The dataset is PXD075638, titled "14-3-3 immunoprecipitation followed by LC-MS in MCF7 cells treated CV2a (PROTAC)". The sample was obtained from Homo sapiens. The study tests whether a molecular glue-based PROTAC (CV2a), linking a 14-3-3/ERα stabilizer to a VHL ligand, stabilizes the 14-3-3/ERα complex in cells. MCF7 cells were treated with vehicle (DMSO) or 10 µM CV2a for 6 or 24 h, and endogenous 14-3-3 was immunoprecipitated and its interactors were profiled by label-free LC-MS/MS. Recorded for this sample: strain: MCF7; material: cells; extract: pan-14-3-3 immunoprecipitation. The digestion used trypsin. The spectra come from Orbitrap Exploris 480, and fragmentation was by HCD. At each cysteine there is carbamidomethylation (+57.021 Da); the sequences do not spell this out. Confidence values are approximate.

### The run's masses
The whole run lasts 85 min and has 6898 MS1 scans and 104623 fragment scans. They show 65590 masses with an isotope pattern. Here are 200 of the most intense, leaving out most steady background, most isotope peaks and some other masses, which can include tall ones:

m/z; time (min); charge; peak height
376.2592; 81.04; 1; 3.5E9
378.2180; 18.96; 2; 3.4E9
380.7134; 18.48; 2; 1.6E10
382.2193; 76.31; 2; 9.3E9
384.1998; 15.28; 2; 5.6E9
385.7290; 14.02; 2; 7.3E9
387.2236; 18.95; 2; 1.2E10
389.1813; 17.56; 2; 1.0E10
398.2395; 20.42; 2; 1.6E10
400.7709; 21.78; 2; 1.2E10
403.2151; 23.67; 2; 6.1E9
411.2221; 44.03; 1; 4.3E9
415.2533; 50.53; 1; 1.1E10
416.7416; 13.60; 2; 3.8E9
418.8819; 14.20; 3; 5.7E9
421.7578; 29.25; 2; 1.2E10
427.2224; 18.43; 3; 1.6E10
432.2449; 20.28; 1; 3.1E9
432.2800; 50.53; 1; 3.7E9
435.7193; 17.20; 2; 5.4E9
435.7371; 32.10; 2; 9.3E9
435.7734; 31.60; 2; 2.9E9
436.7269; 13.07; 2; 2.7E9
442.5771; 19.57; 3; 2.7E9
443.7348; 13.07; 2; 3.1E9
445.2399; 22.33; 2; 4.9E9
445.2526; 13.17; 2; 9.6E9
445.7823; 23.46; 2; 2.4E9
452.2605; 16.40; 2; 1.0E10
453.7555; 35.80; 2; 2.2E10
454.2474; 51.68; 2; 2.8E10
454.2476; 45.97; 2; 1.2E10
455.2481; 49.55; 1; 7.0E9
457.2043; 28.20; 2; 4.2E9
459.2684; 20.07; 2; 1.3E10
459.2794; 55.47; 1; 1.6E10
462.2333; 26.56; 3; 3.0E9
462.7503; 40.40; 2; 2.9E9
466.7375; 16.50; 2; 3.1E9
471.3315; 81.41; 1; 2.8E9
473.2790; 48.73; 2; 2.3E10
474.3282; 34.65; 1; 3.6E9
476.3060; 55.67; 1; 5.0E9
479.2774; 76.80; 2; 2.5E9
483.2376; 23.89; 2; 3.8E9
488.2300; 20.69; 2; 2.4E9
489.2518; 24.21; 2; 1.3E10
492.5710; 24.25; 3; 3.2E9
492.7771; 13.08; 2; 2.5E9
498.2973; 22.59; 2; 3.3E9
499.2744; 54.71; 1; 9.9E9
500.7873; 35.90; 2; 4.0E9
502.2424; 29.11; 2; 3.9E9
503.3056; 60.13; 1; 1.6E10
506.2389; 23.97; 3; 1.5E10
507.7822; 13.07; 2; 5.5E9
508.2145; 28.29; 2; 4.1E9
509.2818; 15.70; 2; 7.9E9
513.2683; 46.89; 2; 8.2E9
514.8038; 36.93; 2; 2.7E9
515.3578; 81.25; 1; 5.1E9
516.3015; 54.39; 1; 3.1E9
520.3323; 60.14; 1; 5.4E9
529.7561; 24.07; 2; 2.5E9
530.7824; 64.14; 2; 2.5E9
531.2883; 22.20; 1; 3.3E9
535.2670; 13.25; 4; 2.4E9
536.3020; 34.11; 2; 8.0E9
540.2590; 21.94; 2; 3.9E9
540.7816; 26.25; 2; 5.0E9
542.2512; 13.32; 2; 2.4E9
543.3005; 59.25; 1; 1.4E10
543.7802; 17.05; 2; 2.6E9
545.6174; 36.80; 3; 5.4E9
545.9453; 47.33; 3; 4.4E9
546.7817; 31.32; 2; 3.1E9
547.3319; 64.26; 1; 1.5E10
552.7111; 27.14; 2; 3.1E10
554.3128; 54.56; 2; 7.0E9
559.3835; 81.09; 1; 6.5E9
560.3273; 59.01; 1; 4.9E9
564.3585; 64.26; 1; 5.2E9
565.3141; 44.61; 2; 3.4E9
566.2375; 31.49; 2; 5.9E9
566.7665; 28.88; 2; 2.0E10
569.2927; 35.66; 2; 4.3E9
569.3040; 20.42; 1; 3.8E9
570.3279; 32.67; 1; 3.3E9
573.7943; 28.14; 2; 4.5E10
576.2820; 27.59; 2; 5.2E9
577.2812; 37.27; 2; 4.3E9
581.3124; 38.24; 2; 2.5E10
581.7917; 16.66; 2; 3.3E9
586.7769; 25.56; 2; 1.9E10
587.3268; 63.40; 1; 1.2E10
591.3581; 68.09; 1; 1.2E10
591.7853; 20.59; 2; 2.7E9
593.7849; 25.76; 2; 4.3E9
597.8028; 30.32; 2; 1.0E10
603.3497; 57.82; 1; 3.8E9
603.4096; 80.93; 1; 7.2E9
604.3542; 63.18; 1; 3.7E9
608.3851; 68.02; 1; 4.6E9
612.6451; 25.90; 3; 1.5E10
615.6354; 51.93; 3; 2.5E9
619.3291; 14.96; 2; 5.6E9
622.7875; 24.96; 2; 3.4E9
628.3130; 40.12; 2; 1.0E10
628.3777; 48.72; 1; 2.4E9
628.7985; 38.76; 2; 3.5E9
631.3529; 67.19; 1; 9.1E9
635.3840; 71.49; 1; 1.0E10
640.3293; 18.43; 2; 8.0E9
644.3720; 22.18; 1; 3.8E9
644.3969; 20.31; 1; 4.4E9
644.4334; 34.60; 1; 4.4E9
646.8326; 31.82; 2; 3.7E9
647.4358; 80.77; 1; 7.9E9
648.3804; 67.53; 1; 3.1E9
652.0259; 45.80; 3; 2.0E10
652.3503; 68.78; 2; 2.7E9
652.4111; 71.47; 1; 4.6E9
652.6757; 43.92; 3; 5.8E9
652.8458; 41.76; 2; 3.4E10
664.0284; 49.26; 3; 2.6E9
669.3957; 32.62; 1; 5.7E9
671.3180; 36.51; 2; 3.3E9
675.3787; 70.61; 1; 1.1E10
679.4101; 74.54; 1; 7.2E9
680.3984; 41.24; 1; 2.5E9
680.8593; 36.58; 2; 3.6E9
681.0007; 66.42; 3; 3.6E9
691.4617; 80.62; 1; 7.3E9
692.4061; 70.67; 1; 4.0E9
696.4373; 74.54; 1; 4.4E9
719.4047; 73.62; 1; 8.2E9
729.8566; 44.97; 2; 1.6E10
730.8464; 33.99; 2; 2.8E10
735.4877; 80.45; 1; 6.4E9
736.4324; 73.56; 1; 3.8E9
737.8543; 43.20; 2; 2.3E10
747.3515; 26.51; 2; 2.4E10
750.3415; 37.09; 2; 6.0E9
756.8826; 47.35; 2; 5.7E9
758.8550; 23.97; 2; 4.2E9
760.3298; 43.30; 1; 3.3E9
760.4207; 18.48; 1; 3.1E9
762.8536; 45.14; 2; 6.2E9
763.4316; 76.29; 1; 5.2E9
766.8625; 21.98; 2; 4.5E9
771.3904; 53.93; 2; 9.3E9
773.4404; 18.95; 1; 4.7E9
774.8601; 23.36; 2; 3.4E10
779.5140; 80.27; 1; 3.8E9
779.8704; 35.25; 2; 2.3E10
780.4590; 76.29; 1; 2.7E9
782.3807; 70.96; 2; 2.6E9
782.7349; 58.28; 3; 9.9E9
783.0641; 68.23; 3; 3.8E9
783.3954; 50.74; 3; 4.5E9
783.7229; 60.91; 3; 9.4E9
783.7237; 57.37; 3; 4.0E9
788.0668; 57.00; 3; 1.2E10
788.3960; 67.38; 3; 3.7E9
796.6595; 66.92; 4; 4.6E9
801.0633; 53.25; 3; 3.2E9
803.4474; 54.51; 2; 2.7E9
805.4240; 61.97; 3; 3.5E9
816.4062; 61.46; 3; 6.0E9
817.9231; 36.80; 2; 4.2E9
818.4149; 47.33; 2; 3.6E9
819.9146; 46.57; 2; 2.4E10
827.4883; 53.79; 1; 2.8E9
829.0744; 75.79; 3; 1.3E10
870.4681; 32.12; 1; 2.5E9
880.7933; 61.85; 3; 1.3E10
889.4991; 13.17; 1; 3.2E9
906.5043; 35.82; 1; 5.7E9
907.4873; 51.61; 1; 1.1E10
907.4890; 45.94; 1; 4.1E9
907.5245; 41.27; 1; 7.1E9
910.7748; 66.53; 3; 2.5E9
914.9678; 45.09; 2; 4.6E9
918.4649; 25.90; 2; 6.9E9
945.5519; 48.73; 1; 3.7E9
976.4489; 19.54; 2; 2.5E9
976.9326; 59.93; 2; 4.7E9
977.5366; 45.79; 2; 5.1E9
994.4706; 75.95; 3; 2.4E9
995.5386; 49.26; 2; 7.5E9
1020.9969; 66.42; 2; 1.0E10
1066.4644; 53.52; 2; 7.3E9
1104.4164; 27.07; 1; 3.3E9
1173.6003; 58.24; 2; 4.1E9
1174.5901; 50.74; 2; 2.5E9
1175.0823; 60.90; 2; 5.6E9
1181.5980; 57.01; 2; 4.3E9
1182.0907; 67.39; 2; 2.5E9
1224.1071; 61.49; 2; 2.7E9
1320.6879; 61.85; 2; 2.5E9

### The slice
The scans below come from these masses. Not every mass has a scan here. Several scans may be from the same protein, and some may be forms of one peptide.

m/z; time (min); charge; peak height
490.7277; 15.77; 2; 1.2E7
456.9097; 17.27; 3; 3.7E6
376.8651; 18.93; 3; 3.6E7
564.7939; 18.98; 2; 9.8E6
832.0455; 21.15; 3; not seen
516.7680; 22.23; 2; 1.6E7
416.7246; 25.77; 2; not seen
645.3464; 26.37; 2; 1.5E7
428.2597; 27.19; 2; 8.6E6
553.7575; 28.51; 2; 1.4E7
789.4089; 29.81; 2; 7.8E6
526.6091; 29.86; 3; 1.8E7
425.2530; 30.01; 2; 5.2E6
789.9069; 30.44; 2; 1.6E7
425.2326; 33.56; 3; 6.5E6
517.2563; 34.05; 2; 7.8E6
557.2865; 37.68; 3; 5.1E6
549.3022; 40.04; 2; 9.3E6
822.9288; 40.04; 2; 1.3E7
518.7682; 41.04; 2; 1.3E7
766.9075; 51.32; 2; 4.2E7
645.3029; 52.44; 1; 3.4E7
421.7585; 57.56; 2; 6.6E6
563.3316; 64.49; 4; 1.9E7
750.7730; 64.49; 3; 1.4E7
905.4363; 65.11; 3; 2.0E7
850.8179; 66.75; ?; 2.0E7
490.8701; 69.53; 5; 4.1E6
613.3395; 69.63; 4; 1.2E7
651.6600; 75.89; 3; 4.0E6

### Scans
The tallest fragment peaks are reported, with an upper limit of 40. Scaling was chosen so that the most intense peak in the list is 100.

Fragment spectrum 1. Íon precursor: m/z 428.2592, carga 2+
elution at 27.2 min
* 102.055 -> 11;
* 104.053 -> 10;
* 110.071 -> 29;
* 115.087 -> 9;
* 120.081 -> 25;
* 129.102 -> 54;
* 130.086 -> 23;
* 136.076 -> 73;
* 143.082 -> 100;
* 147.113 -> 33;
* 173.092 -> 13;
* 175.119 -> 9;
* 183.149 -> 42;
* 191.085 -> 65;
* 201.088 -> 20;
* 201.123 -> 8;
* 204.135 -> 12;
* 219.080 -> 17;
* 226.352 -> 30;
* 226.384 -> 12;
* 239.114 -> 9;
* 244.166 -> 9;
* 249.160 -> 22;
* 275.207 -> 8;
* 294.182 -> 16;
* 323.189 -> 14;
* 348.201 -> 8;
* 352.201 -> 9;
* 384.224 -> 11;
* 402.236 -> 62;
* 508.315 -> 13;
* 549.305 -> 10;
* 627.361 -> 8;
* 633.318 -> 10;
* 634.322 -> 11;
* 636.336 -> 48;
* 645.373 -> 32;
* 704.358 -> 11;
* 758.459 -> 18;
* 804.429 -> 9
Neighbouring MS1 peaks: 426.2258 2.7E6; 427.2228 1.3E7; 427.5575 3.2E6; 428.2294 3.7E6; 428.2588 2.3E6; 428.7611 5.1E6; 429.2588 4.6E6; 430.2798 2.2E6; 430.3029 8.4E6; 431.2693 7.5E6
Suggested sequence: TLPHFIK 0.55 / PLNLDRK 0.05
Another sequence also explains some of the peaks.
Peak annotations under the best match:
- 110.071: imm. H
- 120.081: imm. F
- 129.102: y1-H2O
- 130.086: y1-NH3
- 147.113: y1
- 294.182: b3-H2O

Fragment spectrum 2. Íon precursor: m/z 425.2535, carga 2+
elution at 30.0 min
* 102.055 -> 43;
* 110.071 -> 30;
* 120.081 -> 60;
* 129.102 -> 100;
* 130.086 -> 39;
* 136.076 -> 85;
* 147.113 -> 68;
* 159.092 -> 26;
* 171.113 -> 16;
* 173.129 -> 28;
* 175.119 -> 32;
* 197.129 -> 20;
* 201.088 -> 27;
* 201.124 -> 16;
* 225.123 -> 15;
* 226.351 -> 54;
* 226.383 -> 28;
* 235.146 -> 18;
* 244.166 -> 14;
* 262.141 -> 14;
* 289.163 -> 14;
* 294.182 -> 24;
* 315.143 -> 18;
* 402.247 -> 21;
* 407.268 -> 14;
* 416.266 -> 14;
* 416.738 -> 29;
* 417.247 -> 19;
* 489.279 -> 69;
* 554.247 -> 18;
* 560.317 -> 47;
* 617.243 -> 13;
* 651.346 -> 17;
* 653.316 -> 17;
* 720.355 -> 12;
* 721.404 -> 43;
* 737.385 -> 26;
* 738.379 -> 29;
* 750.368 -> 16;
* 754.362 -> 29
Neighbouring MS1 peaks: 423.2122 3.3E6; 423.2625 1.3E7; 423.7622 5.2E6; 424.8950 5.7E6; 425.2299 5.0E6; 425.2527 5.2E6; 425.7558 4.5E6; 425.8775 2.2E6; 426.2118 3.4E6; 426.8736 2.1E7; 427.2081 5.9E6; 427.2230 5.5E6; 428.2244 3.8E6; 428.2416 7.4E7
Suggested sequence: KAGWLFK 0.95
Peak annotations:
- 120.081: imm. F
- 129.102: y1-H2O
- 130.086: y1-NH3
- 147.113: y1
- 159.092: imm. W
- 294.182: y2
- 315.143: int. AGW
- 407.268: y3
- 416.738: p-NH3^2
- 721.404: y6

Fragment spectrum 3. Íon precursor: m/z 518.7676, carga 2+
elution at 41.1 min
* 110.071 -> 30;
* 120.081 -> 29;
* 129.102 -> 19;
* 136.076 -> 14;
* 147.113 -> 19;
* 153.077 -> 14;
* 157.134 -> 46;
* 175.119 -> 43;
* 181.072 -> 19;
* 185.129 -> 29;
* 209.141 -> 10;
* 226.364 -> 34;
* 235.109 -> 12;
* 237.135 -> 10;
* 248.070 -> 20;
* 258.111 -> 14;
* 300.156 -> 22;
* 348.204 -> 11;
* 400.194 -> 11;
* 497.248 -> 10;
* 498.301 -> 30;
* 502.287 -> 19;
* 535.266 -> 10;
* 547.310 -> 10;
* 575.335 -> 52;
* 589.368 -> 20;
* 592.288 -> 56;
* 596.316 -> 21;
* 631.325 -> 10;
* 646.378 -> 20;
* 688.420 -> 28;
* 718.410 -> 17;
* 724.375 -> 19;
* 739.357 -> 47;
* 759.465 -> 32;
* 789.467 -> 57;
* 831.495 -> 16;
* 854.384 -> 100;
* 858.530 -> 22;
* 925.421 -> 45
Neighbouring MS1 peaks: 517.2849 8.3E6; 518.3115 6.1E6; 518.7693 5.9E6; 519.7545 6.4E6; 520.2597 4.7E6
Suggested sequence: SCTIGMVLR 0.99
Peak annotations:
- 175.119: y1
- 248.070: b2
- 575.335: y5
- 688.420: y6
- 789.467: y7
Likely interfering peptide: LADFGSCLR (2+, m/z 519.76): b2 185.129, b3 300.156, y4 535.266, y5 592.288, y6 739.357, y7 854.384, y8 925.421

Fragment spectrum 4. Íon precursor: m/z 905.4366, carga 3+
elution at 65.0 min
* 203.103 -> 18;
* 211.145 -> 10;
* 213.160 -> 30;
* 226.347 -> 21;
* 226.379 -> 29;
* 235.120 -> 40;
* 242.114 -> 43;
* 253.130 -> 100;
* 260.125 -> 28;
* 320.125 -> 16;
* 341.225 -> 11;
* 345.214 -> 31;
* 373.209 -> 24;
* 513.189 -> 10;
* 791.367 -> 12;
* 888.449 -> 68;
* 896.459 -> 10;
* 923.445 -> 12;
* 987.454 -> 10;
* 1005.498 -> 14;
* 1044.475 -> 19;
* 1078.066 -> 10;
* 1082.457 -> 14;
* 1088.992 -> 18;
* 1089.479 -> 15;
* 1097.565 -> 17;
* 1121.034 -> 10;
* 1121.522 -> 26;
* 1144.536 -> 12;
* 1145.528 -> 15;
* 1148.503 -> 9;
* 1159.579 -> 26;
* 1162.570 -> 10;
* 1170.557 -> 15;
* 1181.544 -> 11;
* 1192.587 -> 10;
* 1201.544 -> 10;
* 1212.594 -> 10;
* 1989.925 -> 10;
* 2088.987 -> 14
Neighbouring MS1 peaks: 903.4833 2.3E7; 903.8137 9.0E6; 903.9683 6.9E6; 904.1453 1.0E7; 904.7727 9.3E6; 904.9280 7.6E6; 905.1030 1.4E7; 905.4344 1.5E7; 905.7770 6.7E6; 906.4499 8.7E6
Suggested sequence: VLVNSLNCDQSTTYLTHCFATLR with an M+1 precursor 0.70 / VLVN[+0.9840]SLNCDQSTTYLTHCFATLR 0.15
Either deamidation, or the instrument picked a heavier isotope.
Peak annotations under the best match:
- 213.160: b2
- 987.454: y16^2
- 1005.498: y8
- 1044.475: y17^2
- 1144.536: y19^2
- 1201.544: y20^2
- 1212.594: b11-H2O
- 2088.987: b18-H2O

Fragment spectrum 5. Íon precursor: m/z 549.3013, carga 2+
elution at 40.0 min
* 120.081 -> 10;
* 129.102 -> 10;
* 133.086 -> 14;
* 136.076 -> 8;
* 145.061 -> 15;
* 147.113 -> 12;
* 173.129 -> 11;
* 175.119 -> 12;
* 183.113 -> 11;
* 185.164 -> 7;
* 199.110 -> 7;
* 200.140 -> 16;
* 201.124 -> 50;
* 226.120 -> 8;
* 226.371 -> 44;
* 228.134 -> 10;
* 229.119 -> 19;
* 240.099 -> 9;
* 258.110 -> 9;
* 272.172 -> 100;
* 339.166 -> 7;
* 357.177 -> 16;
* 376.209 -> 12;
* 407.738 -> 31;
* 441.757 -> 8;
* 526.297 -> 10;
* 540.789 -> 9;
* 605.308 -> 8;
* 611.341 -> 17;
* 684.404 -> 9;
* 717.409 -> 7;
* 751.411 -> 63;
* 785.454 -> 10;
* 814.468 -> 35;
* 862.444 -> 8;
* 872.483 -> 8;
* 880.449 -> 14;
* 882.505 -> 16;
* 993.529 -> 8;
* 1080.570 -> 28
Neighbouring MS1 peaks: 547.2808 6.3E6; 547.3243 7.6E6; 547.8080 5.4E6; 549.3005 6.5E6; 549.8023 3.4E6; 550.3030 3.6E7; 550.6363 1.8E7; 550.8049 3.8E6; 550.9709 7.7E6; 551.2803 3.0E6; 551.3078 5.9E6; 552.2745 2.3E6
Suggested sequence: SGAPTALLDPR 0.99
Peak annotations:
- 145.061: b2
- 175.119: y1
- 226.120: int. GAP
- 272.172: y2
- 441.757: y8^2
- 540.789: p-NH3^2
- 611.341: int. PTALLD
- 684.404: y6
- 785.454: y7
- 882.505: y8
- 993.529: y10-NH3

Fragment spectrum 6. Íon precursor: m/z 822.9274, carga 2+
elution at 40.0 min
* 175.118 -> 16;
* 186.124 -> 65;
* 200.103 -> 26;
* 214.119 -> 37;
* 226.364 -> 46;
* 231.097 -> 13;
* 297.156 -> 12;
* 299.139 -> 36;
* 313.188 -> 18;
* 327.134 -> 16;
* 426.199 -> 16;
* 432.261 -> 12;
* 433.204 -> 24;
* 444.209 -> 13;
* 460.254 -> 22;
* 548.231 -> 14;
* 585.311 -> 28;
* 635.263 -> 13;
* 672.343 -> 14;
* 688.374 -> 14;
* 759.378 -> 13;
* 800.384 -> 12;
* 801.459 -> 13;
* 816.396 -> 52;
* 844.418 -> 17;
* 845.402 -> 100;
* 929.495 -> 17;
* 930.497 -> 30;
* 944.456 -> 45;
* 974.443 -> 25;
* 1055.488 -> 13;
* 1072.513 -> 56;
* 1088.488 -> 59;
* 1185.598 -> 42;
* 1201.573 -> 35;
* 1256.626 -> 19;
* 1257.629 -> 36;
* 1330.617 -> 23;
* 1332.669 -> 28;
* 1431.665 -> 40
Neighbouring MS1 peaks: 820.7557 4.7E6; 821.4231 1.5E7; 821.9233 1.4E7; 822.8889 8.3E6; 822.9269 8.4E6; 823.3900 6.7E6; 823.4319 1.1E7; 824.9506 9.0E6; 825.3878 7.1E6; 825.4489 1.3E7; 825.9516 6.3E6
Suggested sequence: GAALFLQQGSSPQGQR 0.99
Peak annotations:
- 175.118: y1
- 200.103: b3
- 313.188: b4
- 432.261: a5
- 460.254: b5
- 585.311: y5
- 672.343: y6
- 759.378: y7
- 816.396: y8
- 944.456: y9
- 1055.488: y10-NH3
- 1072.513: y10
- 1185.598: y11
- 1332.669: y12
Likely interfering peptide: NVTELNEPLSNEER (2+, m/z 822.40): b2 214.119, y3 433.204, b4 444.209, b7 800.384, y7 844.418

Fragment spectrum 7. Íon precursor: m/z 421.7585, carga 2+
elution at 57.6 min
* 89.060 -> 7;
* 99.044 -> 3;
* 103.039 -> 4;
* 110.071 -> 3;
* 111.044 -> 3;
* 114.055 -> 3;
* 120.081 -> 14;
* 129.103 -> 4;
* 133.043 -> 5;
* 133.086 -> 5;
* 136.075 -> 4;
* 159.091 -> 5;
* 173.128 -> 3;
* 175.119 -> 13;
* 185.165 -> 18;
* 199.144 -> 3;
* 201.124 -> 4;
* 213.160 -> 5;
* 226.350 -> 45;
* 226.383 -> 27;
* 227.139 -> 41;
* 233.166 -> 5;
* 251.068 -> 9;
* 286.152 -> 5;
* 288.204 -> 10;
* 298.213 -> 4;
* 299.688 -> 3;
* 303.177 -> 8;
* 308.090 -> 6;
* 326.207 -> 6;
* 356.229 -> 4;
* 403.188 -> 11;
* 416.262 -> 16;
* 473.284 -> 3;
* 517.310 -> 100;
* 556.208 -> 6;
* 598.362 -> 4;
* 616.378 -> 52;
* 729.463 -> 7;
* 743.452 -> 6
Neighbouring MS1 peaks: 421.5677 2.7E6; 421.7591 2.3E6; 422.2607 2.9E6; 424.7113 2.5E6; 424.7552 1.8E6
Suggested sequence: [+42.0106]-ALVTLQR 0.99
Peak annotations:
- 114.055: b1
- 173.128: int. VT-CO
- 175.119: y1
- 185.165: int. LV-CO
- 199.144: a2
- 201.124: int. VT
- 213.160: int. LV
- 227.139: b2
- 286.152: y2-NH3
- 298.213: a3
- 299.688: y5-H2O^2
- 303.177: y2
- 326.207: b3
- 356.229: y6-H2O^2
- 416.262: y3
- 517.310: y4
- 598.362: y5-H2O
- 616.378: y5
- 729.463: y6

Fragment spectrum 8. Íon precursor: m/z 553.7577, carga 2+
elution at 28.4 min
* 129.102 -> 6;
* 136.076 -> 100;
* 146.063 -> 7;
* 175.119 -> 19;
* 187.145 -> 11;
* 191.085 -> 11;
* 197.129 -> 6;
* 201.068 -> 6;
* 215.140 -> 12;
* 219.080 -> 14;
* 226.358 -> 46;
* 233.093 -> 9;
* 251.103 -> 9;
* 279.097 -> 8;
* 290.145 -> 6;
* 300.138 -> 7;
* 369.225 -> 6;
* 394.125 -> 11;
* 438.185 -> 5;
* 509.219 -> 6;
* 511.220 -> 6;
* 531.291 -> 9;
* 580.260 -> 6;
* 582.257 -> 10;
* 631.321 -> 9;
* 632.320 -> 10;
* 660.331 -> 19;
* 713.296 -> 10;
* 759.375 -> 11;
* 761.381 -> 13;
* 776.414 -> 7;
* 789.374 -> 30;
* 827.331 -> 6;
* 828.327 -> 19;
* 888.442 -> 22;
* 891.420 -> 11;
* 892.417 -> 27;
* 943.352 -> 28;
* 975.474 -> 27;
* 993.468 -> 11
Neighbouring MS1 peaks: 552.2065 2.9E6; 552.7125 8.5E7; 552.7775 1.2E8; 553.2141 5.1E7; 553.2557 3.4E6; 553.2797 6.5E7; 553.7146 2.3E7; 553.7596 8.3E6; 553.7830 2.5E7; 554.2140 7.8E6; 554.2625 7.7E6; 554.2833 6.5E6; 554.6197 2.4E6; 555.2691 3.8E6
Suggested sequence: MSVEEQIDR 0.90
Peak annotations:
- 175.119: y1
- 191.085: a2
- 201.068: b2-H2O
- 219.080: b2
- 290.145: y2
- 300.138: b3-H2O
- 531.291: y4
- 660.331: y5
- 789.374: y6
- 888.442: y7
- 975.474: y8
Likely interfering peptide: YDDMAACMK (2+, m/z 552.71): b2 279.097, b3 394.125, y3 438.185, y4 509.219, y5 580.260

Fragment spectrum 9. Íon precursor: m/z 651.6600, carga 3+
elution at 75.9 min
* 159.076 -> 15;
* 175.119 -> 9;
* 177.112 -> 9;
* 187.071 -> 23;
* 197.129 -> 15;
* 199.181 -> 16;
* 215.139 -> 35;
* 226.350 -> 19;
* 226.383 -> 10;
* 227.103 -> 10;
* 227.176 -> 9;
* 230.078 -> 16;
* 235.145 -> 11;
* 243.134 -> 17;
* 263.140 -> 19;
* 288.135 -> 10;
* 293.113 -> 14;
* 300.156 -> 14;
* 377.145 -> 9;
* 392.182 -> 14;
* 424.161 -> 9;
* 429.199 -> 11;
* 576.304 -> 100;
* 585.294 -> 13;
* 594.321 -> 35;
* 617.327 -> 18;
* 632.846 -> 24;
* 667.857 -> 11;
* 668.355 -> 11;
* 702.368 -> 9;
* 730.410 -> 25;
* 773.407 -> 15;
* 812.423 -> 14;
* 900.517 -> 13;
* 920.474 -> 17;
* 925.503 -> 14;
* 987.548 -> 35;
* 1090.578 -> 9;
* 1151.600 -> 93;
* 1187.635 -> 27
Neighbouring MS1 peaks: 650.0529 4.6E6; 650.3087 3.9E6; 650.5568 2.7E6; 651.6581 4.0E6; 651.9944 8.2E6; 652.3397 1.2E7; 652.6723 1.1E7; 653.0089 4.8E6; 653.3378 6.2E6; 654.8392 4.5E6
Suggested sequence: EIDNFFPGLFAYHNIR 0.99
Peak annotations:
- 175.119: y1
- 215.139: a2
- 243.134: b2
- 377.145: int. DNF
- 594.321: y10^2
- 667.857: y11^2
- 668.355: y11^2+i
- 702.368: y5
- 773.407: y6
- 920.474: y7
- 1090.578: y9
- 1187.635: y10
Likely interfering peptide: EWSGLLEELAR (2+, m/z 651.84): y5 617.327, y6 730.410, y8 900.517, y9 987.548

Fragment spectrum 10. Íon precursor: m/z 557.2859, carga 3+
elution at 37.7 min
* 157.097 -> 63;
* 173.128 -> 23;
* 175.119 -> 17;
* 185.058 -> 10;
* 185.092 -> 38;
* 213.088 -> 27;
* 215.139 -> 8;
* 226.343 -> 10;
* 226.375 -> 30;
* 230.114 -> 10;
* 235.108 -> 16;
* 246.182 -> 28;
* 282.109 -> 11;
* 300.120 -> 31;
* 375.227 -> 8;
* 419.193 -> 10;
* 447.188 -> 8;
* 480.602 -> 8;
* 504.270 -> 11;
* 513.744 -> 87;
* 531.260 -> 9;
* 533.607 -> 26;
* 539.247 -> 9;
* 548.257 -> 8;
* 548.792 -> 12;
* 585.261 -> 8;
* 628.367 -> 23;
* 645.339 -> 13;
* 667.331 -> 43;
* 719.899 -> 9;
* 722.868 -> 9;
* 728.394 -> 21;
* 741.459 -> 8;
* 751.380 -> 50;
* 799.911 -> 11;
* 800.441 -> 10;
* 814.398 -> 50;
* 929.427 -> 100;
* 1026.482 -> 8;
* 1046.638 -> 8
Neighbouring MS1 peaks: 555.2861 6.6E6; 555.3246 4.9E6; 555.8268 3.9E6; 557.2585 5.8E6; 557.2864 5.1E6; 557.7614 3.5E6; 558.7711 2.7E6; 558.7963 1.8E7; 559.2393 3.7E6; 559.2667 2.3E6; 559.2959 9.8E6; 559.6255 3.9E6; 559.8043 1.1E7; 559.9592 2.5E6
Suggested sequence: APGNDRFPGLNENLR 0.90
Peak annotations:
- 175.119: y1
- 533.607: y14^3
- 645.339: y5
- 722.868: y12^2
- 751.380: y13^2
- 799.911: y14^2
Likely interfering peptide: SPDFYEEVK (2+, m/z 557.26): b2 185.092, y2 246.182, b3 300.120, y3 375.227, b4 447.188, y4 504.270, y5 667.331, y6 814.398, y7 929.427, y8 1026.482

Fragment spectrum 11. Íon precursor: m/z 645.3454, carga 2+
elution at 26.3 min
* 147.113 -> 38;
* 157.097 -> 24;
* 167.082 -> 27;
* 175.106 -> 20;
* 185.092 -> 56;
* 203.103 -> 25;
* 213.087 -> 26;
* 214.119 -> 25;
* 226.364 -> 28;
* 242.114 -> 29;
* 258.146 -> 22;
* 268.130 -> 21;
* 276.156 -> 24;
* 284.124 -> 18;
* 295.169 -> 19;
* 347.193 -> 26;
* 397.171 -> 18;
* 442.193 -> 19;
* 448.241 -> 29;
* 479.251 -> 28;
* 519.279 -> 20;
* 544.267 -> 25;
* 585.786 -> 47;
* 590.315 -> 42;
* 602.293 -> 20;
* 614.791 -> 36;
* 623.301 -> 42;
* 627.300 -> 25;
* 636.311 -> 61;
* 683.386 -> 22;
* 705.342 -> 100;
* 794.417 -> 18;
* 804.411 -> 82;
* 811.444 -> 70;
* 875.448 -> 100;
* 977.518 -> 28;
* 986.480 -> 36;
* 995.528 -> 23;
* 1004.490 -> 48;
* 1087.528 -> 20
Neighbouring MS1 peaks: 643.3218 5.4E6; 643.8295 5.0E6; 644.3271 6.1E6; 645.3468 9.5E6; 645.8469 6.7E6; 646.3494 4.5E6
Suggested sequence: KAVQGAQQPSLY 0.65
Peak annotations:
- 295.169: y2
- 479.251: y4
- 683.386: b7
- 794.417: b8-NH3
- 811.444: b8
- 977.518: b10-H2O
- 995.528: b10

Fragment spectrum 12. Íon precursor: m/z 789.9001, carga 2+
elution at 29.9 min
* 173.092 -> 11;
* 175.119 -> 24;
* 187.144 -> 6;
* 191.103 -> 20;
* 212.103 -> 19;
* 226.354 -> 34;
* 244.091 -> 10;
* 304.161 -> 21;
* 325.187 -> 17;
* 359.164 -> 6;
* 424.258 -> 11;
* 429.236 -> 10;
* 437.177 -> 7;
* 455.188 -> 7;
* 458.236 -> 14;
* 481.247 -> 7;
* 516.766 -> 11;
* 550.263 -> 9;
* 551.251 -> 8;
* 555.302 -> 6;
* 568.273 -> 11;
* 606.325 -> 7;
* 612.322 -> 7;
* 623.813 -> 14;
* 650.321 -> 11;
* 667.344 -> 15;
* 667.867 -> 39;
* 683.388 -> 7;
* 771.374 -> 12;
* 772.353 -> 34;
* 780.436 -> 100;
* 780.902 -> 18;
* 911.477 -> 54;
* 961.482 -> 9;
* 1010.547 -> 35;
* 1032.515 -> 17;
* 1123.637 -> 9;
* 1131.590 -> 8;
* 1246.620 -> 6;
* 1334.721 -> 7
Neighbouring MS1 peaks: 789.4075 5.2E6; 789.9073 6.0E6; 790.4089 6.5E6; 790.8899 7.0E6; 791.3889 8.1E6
Suggested sequence: ENPNLVMPPKPADR with an M+1 precursor 0.90
Peak annotations:
- 175.119: y1
- 212.103: int. NP
- 244.091: b2
- 325.187: int. PNL
- 424.258: int. PNLV
- 437.177: b4-H2O
- 455.188: b4
- 458.236: y4
- 550.263: b5-H2O
- 551.251: b5-NH3
- 568.273: b5
- 606.325: int. PPKPAD
- 650.321: b6-NH3
- 667.344: b6
- 667.867: y12^2
- 683.388: y6
- 780.436: y7
- 780.902: p-NH3^2
- 911.477: y8
- 1010.547: y9
- 1123.637: y10
- 1334.721: y12

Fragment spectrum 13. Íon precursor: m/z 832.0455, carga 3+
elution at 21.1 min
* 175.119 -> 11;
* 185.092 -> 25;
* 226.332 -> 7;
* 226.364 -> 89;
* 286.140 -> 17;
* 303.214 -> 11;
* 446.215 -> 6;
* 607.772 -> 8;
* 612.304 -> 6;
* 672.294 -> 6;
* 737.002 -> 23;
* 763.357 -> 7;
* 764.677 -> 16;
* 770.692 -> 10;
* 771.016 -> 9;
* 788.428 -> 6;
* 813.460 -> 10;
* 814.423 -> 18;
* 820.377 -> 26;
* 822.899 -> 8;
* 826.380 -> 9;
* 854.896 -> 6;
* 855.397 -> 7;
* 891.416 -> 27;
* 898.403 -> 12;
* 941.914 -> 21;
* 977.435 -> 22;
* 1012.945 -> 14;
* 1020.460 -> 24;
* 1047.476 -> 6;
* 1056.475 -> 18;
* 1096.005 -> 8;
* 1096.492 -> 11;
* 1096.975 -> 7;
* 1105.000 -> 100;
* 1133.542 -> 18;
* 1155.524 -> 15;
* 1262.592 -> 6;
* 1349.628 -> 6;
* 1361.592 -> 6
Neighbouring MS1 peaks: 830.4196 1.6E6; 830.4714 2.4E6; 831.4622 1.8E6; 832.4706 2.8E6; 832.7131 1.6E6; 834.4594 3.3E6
Suggested sequence: SPTPSAASSSASNSELEAGSEEDRK 0.99
Peak annotations:
- 185.092: b2
- 286.140: b3
- 303.214: y2
- 446.215: y8^2
- 612.304: b7
- 737.002: y22^3
- 763.357: y6
- 820.377: y7
- 826.380: p-NH3^3
- 854.896: y16^2
- 855.397: b10-H2O
- 891.416: y8
- 898.403: y17^2
- 941.914: y18^2
- 977.435: y19^2
- 1012.945: y20^2
- 1020.460: y9
- 1047.476: y21-H2O^2
- 1056.475: y21^2
- 1096.005: y22-H2O^2
- 1096.492: y22-NH3^2
- 1105.000: y22^2
- 1133.542: y10
- 1155.524: y23^2
- 1262.592: y11
- 1349.628: y12
- 1361.592: b15

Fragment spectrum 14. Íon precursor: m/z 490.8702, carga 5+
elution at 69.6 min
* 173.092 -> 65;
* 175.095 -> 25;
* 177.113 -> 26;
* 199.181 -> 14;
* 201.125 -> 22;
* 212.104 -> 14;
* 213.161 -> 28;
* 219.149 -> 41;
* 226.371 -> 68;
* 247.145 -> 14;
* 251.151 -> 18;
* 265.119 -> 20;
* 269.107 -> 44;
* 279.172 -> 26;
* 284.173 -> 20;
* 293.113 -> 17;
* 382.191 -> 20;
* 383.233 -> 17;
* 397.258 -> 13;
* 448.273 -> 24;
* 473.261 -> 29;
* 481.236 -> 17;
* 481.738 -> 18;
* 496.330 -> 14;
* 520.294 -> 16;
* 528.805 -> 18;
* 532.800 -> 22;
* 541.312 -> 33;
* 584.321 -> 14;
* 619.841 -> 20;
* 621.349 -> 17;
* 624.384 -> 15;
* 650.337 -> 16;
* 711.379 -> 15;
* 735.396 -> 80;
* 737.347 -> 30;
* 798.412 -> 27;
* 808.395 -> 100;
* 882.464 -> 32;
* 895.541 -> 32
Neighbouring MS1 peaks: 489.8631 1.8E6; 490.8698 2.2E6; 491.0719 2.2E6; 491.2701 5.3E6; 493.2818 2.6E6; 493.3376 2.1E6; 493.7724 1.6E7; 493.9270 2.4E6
Suggested sequence: MHIFKPVSVQAMWSALQVLHK 0.99
Peak annotations:
- 269.107: b2
- 284.173: y2
- 382.191: b3
- 383.233: int. PVSV
- 397.258: y3
- 448.273: y8^2
- 496.330: y4
- 520.294: b9^2
- 532.800: y9-NH3^2
- 541.312: y9^2
- 584.321: b10^2
- 619.841: b11^2
- 624.384: y5
- 895.541: y8

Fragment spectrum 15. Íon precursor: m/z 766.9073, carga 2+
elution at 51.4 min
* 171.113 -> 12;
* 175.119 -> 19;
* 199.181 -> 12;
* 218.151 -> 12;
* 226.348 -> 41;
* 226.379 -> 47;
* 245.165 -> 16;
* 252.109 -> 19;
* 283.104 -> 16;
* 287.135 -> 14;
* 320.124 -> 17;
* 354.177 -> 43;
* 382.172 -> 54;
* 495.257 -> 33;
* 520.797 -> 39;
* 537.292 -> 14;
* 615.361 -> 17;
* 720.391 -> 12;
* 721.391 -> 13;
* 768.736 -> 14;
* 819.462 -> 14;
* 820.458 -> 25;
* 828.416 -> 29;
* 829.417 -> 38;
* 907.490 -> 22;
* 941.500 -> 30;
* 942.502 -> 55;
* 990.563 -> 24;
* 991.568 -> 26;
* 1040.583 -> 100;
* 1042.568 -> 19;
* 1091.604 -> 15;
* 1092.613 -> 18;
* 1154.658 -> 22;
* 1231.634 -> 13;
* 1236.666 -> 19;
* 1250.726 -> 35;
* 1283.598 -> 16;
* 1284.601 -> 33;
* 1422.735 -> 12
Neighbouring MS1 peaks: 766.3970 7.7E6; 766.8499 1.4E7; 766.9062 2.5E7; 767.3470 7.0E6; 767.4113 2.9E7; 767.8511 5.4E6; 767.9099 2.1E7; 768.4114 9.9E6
Suggested sequence: none found

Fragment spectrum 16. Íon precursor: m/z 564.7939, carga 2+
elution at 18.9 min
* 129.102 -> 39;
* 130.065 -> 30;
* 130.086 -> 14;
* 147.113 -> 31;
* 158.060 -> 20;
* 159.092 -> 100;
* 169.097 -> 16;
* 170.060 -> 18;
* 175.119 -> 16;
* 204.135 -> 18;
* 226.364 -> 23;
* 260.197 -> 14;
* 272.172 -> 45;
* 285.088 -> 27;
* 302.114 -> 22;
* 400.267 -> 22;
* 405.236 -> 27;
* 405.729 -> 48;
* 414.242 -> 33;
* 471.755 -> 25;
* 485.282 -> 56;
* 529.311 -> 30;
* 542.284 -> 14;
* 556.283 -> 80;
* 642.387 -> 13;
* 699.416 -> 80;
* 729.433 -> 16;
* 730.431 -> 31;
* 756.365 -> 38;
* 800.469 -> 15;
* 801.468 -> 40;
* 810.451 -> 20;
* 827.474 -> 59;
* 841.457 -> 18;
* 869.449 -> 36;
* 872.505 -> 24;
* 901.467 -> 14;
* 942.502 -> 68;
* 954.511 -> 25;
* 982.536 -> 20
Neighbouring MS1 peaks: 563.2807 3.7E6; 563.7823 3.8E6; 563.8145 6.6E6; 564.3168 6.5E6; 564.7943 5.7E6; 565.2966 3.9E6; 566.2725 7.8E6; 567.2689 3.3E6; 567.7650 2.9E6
Suggested sequence: WDQGLEKPR 0.99
Peak annotations:
- 159.092: imm. W
- 175.119: y1
- 272.172: y2
- 302.114: b2
- 400.267: y3
- 405.236: y7-H2O^2
- 405.729: y7-NH3^2
- 414.242: y7^2
- 471.755: y8^2
- 529.311: y4
- 556.283: p-NH3^2
- 699.416: y6
- 810.451: y7-NH3
- 827.474: y7
- 942.502: y8

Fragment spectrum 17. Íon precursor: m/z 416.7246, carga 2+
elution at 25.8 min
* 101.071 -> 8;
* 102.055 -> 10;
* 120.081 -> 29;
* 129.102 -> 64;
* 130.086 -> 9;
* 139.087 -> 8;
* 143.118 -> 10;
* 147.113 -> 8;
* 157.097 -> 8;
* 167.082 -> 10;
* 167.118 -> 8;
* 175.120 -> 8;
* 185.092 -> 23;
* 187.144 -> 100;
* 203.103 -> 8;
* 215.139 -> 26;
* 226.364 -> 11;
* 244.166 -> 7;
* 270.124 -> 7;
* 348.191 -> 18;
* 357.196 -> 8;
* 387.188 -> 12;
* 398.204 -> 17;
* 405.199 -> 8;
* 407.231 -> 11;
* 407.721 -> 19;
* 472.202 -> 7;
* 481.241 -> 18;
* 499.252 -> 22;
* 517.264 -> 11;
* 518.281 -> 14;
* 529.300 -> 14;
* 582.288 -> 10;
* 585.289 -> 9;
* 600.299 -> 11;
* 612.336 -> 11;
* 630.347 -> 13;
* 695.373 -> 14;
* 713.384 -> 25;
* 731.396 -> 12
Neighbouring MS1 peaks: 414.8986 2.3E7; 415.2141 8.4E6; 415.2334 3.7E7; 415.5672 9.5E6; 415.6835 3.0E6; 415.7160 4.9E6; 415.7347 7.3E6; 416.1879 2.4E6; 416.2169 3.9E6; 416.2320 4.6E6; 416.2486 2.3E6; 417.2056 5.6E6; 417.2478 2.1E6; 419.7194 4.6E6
Suggested sequence: TTTGIT[-18.0106]EK 0.55 / TTTGITE[-18.0106]K 0.30
The peaks do not settle the modification site.
Peak annotations under the best match:
- 102.055: imm. E
- 129.102: y1-H2O
- 130.086: y1-NH3
- 147.113: y1
- 185.092: b2-H2O
- 203.103: b2
- 357.196: y7-H2O^2
- 407.721: p-H2O^2
- 529.300: y5
- 612.336: y6-H2O
- 630.347: y6
- 713.384: y7-H2O
- 731.396: y7

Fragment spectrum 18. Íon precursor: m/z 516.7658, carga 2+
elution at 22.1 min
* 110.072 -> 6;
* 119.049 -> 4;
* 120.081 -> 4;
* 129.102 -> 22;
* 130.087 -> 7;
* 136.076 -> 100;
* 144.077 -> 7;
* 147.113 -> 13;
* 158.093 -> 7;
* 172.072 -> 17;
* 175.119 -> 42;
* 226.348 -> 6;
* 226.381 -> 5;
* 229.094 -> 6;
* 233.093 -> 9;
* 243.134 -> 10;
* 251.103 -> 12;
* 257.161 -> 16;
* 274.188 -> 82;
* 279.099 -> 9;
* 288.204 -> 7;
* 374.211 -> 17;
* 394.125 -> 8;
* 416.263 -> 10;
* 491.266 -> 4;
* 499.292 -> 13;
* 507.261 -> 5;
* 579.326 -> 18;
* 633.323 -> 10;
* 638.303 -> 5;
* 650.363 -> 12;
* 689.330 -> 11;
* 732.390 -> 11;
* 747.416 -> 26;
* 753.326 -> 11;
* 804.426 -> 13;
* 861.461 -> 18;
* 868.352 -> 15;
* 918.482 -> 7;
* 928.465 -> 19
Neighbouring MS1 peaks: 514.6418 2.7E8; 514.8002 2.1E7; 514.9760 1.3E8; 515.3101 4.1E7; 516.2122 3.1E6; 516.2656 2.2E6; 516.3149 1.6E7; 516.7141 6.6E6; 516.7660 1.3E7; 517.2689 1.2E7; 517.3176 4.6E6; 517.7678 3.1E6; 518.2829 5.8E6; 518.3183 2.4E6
Suggested sequence: NGGGPAYQLR 0.99
Peak annotations:
- 136.076: imm. Y
- 144.077: a2
- 158.093: y1-NH3
- 172.072: b2
- 175.119: y1
- 229.094: b3
- 288.204: y2
- 374.211: y6^2
- 416.263: y3
- 579.326: y4
- 650.363: y5
- 747.416: y6
- 861.461: y8
- 918.482: y9

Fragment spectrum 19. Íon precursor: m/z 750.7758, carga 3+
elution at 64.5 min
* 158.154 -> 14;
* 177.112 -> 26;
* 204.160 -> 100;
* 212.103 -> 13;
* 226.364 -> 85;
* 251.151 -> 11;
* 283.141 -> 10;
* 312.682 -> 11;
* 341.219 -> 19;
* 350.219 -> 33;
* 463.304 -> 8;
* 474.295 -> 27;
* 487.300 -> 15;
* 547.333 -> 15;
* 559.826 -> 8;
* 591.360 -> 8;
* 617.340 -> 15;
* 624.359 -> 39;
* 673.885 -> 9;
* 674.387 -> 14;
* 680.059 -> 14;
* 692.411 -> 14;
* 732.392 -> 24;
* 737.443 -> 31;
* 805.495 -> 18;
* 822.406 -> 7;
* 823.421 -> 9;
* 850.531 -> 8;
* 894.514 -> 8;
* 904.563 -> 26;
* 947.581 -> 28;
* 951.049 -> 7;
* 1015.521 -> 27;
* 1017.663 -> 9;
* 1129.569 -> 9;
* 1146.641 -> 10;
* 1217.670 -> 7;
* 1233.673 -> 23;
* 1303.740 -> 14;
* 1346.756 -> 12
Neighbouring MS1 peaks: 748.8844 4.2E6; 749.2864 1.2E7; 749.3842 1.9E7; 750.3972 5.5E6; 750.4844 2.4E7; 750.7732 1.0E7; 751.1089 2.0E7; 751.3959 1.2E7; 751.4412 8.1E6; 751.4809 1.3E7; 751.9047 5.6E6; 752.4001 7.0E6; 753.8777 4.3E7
Suggested sequence: LVHLQTLVLN[+0.9840]GNPLLHAQLR 0.95
Peak annotations:
- 212.103: int. NP
- 251.151: int. HL
- 312.682: y5^2
- 350.219: b3
- 463.304: b4
- 474.295: y8^2
- 487.300: y4
- 559.826: y10^2
- 591.360: b5
- 617.340: y11^2
- 624.359: y5
- 673.885: y12^2
- 674.387: y12^2+i
- 680.059: y18^3
- 692.411: b6
- 737.443: y6
- 805.495: b7
- 850.531: y7
- 894.514: y16^2
- 904.563: b8
- 947.581: y8
- 951.049: y17^2
- 1233.673: y11
- 1303.740: b12
- 1346.756: y12

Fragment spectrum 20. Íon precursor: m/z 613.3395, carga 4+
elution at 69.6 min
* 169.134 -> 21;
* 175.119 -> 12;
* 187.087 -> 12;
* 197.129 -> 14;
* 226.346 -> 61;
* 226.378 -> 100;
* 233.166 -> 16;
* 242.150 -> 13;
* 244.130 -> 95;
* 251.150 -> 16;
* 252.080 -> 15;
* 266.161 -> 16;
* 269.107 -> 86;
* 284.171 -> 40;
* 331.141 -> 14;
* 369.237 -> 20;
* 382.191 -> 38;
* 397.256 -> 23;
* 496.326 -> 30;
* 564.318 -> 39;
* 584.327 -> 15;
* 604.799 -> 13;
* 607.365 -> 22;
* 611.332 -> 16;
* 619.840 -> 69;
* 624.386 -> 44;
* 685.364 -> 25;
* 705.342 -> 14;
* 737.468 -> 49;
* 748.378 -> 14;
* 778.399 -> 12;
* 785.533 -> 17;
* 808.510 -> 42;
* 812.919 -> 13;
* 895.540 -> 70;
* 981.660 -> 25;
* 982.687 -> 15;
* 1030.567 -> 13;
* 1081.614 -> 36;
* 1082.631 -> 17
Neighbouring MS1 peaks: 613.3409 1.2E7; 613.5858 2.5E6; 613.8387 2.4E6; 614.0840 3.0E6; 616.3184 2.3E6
Same neutral mass as scan 14, in a different charge state and at about the same time. Shared peaks include scan 14's b3, b10^2, b11^2, y2, y3, y4, y5 and y8.
Suggested sequence: MHIFKPVSVQAMWSALQVLHK 0.90
Peak annotations:
- 169.134: int. PV-CO
- 197.129: int. PV
- 242.150: int. LQ
- 251.150: int. HI
- 266.161: y2-H2O
- 269.107: b2
- 284.171: y2
- 369.237: y6^2
- 382.191: b3
- 397.256: y3
- 496.326: y4
- 584.327: b10^2
- 607.365: y5-NH3
- 611.332: b11-NH3^2
- 619.840: b11^2
- 624.386: y5
- 685.364: b12^2
- 737.468: y6
- 778.399: b13^2
- 808.510: y7
- 812.919: b14-H2O^2
- 895.540: y8
- 1081.614: y9

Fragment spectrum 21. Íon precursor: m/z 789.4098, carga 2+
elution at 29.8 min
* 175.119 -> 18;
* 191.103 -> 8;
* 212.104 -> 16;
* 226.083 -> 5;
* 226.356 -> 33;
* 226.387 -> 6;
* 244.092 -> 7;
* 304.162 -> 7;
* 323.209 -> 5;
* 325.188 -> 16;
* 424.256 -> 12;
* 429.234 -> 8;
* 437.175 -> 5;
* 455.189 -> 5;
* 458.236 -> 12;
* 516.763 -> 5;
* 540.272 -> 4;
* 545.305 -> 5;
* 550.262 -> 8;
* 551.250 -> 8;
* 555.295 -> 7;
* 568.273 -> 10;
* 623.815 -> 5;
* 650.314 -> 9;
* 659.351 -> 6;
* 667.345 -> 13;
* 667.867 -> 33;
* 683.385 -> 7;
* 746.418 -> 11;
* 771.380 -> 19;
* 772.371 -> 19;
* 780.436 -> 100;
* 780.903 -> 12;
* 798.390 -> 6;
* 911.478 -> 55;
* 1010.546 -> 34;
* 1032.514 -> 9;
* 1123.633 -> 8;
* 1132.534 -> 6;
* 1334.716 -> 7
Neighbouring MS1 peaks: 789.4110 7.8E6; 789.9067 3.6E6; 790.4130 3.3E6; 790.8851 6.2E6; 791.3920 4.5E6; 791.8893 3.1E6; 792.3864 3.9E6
Suggested sequence: ENPNLVMPPKPADR 0.99
Peak annotations:
- 175.119: y1
- 212.104: int. NP
- 226.083: b2-H2O
- 244.092: b2
- 323.209: int. PPK
- 325.188: int. PNL
- 424.256: int. PNLV
- 437.175: b4-H2O
- 455.189: b4
- 458.236: y4
- 550.262: b5-H2O
- 551.250: b5-NH3
- 555.295: int. PNLVM
- 568.273: b5
- 650.314: b6-NH3
- 659.351: y12-NH3^2
- 667.345: b6
- 667.867: y12^2
- 683.385: y6
- 780.436: y7
- 780.903: p-NH3^2
- 798.390: b7
- 911.478: y8
- 1010.546: y9
- 1123.633: y10
- 1334.716: y12

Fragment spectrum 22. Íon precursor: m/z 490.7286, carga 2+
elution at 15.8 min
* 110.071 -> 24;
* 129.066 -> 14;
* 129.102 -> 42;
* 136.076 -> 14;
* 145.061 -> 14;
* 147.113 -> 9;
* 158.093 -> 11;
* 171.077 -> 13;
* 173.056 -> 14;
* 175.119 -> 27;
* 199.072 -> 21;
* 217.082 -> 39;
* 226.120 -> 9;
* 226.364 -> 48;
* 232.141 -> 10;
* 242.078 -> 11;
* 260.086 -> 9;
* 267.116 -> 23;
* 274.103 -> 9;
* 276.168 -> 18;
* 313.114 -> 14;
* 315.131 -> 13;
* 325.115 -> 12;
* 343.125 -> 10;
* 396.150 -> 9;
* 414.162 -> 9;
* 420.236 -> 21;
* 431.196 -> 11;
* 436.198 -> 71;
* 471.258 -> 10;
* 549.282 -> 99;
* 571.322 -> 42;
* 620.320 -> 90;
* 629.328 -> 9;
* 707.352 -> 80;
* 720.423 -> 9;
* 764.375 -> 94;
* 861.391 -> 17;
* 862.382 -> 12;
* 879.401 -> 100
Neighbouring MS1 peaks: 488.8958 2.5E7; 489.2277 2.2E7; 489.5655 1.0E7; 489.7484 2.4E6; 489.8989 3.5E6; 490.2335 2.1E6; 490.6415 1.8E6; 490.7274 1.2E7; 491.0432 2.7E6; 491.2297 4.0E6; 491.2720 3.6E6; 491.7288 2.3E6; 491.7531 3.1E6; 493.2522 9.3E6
Suggested sequence: TN[+0.9840]GSALCTR 0.99
Peak annotations:
- 145.061: int. GS
- 158.093: y1-NH3
- 173.056: int. N[+0.9840]G
- 175.119: y1
- 199.072: b2-H2O
- 217.082: b2
- 242.078: int. N[+0.9840]GS-H2O
- 260.086: int. N[+0.9840]GS
- 274.103: b3
- 276.168: y2
- 343.125: b4-H2O
- 414.162: b5-H2O
- 431.196: y8-H2O^2
- 436.198: y3
- 549.282: y4
- 620.320: y5
- 707.352: y6
- 764.375: y7
- 861.391: y8-H2O
- 862.382: y8-NH3
- 879.401: y8

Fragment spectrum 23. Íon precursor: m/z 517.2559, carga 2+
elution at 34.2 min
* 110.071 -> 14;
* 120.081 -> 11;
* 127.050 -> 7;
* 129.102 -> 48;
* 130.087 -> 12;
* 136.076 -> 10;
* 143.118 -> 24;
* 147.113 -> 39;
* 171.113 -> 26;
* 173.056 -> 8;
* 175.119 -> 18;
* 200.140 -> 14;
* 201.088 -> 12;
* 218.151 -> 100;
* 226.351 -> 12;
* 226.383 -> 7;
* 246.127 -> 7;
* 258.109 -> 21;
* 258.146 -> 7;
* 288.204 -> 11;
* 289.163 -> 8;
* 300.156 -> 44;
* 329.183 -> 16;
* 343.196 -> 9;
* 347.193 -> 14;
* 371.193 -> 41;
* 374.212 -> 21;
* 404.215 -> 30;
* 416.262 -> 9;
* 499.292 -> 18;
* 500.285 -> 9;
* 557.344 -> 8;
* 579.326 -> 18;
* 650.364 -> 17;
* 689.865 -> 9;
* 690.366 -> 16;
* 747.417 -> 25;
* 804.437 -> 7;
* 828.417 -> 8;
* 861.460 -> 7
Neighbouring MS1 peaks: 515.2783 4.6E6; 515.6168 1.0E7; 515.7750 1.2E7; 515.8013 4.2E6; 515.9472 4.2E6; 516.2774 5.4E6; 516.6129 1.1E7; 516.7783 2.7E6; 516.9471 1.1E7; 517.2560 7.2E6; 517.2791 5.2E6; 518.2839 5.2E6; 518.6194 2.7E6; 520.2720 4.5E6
Against scan 18, the neutral mass is about 0.98 Da heavier. Shared peaks include that scan's y1, y2, y3, y4, y5, y6, y6^2 and y8. Shifted by that mass: scan 18's b2 to 173.056.
Suggested sequence: N[+0.9840]GGGPAYQLR 0.98
Peak annotations:
- 136.076: imm. Y
- 173.056: b2
- 175.119: y1
- 288.204: y2
- 374.212: y6^2
- 416.262: y3
- 579.326: y4
- 650.364: y5
- 747.417: y6
- 804.437: y7
- 861.460: y8

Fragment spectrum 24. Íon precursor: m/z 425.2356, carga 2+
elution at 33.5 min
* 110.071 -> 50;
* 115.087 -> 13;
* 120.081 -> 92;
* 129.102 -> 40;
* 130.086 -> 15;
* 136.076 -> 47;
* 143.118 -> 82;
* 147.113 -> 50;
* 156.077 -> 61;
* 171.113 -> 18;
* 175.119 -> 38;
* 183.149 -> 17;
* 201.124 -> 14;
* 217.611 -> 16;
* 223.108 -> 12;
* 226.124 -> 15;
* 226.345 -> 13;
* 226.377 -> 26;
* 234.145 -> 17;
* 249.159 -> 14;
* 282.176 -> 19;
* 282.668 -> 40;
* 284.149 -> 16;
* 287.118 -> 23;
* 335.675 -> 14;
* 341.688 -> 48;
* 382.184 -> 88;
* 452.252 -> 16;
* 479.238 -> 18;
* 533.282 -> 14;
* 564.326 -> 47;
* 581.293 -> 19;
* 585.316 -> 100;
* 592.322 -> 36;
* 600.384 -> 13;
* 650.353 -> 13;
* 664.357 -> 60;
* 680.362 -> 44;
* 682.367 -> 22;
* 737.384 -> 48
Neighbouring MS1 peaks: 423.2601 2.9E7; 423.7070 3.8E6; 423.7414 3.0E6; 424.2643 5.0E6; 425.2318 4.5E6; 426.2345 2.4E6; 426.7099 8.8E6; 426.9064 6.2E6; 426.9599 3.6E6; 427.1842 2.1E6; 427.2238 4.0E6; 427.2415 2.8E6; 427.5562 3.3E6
Suggested sequence: unknown

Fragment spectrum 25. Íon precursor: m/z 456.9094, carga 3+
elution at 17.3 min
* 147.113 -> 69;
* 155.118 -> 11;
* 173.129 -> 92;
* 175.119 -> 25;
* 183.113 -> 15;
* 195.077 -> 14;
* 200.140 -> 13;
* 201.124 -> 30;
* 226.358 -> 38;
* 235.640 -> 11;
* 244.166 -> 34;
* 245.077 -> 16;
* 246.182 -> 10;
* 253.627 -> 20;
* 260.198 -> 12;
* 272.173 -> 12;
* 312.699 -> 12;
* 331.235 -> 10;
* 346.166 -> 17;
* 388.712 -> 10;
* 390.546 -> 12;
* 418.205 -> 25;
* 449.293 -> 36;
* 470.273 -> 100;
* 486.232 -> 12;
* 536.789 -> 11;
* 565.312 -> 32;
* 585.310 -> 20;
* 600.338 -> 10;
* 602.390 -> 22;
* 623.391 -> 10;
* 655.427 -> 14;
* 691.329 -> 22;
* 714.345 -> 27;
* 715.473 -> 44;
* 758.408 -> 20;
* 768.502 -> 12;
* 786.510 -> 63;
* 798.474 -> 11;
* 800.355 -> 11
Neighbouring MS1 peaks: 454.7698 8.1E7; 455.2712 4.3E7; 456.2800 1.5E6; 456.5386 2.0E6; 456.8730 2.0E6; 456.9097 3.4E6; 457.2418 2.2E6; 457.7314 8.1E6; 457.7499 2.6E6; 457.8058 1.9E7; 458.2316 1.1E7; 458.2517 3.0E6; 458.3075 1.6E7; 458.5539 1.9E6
Suggested sequence: HRPDQGINIYR 0.65
Peak annotations:
- 175.119: y1
- 253.627: b4^2
- 346.166: b6^2
- 565.312: y4
- 691.329: b6

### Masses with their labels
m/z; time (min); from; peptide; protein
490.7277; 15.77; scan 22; TN[+0.9840]GSALCTR; FLII
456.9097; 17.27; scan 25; HRPDQGINIYR (uncertain); a variant or close relative of ABLIM1, if the peptide is right
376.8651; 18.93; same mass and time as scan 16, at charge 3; WDQGLEKPR; FLII
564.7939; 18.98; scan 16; WDQGLEKPR; FLII
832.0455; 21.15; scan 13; SPTPSAASSSASNSELEAGSEEDRK; SSH1
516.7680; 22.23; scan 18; NGGGPAYQLR; PLEKHA6
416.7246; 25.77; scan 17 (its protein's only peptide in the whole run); TTTGIT[-18.0106]EK (site uncertain); ZFC3H1 (rests on one peptide)
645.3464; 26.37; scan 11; KAVQGAQQPSLY (uncertain); FLII, if the peptide is right
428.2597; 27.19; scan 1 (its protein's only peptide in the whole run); TLPHFIK (uncertain); POLR2A, if the peptide is right (rests on one peptide)
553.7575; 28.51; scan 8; MSVEEQIDR; PLEKHA6
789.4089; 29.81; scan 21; ENPNLVMPPKPADR; FLII
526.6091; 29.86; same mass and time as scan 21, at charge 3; ENPNLVMPPKPADR; FLII
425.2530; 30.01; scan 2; KAGWLFK; PLEKHA6
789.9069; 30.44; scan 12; ENPNLVMPPKPADR with an M+1 precursor; FLII
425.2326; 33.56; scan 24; not assigned; -
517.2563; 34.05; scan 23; N[+0.9840]GGGPAYQLR; PLEKHA6
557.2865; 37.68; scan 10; APGNDRFPGLNENLR; DOCK8
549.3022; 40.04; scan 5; SGAPTALLDPR; DOCK8
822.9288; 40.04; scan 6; GAALFLQQGSSPQGQR; SSH1
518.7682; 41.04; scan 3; SCTIGMVLR; SSH1
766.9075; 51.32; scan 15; not assigned; -
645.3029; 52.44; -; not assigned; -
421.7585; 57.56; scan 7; [+42.0106]-ALVTLQR; SSH1
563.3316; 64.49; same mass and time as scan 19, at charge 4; LVHLQTLVLN[+0.9840]GNPLLHAQLR; FLII
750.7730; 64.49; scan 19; LVHLQTLVLN[+0.9840]GNPLLHAQLR; FLII
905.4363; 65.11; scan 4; VLVNSLNCDQSTTYLTHCFATLR with an M+1 precursor (uncertain); DOCK8
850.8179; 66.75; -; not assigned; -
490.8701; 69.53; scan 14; MHIFKPVSVQAMWSALQVLHK; SSH1
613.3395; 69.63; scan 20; MHIFKPVSVQAMWSALQVLHK; SSH1
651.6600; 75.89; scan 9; EIDNFFPGLFAYHNIR; SSH1

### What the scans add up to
- Scans 2, 8, 18 and 23: 3 peptides of Pleckstrin homology domain-containing family A member 6 (PLEKHA6, Q9Y2H5). These scans cover residues 62-68, 398-407 and 819-827 of its 1048 residues.
- Scans 3, 6, 7, 9, 13, 14 and 20: 6 peptides of Protein phosphatase Slingshot homolog 1 (SSH1, Q8WYL5). These scans cover residues 2-33, 47-62, 136-144, 167-187 and 344-359 of its 1049 residues.
- Scans 4, 5 and 10: 3 peptides of Dedicator of cytokinesis protein 8 (DOCK8, Q8NF50). These scans cover residues 868-878, 1383-1397 and 1464-1486 of its 2099 residues.
- Scans 12, 16, 19, 21 and 22: 4 peptides of Protein flightless-1 homolog (FLII, Q13045). These scans cover residues 173-192, 372-385, 476-484 and 1061-1069 of its 1269 residues. Scan 11 may belong here too.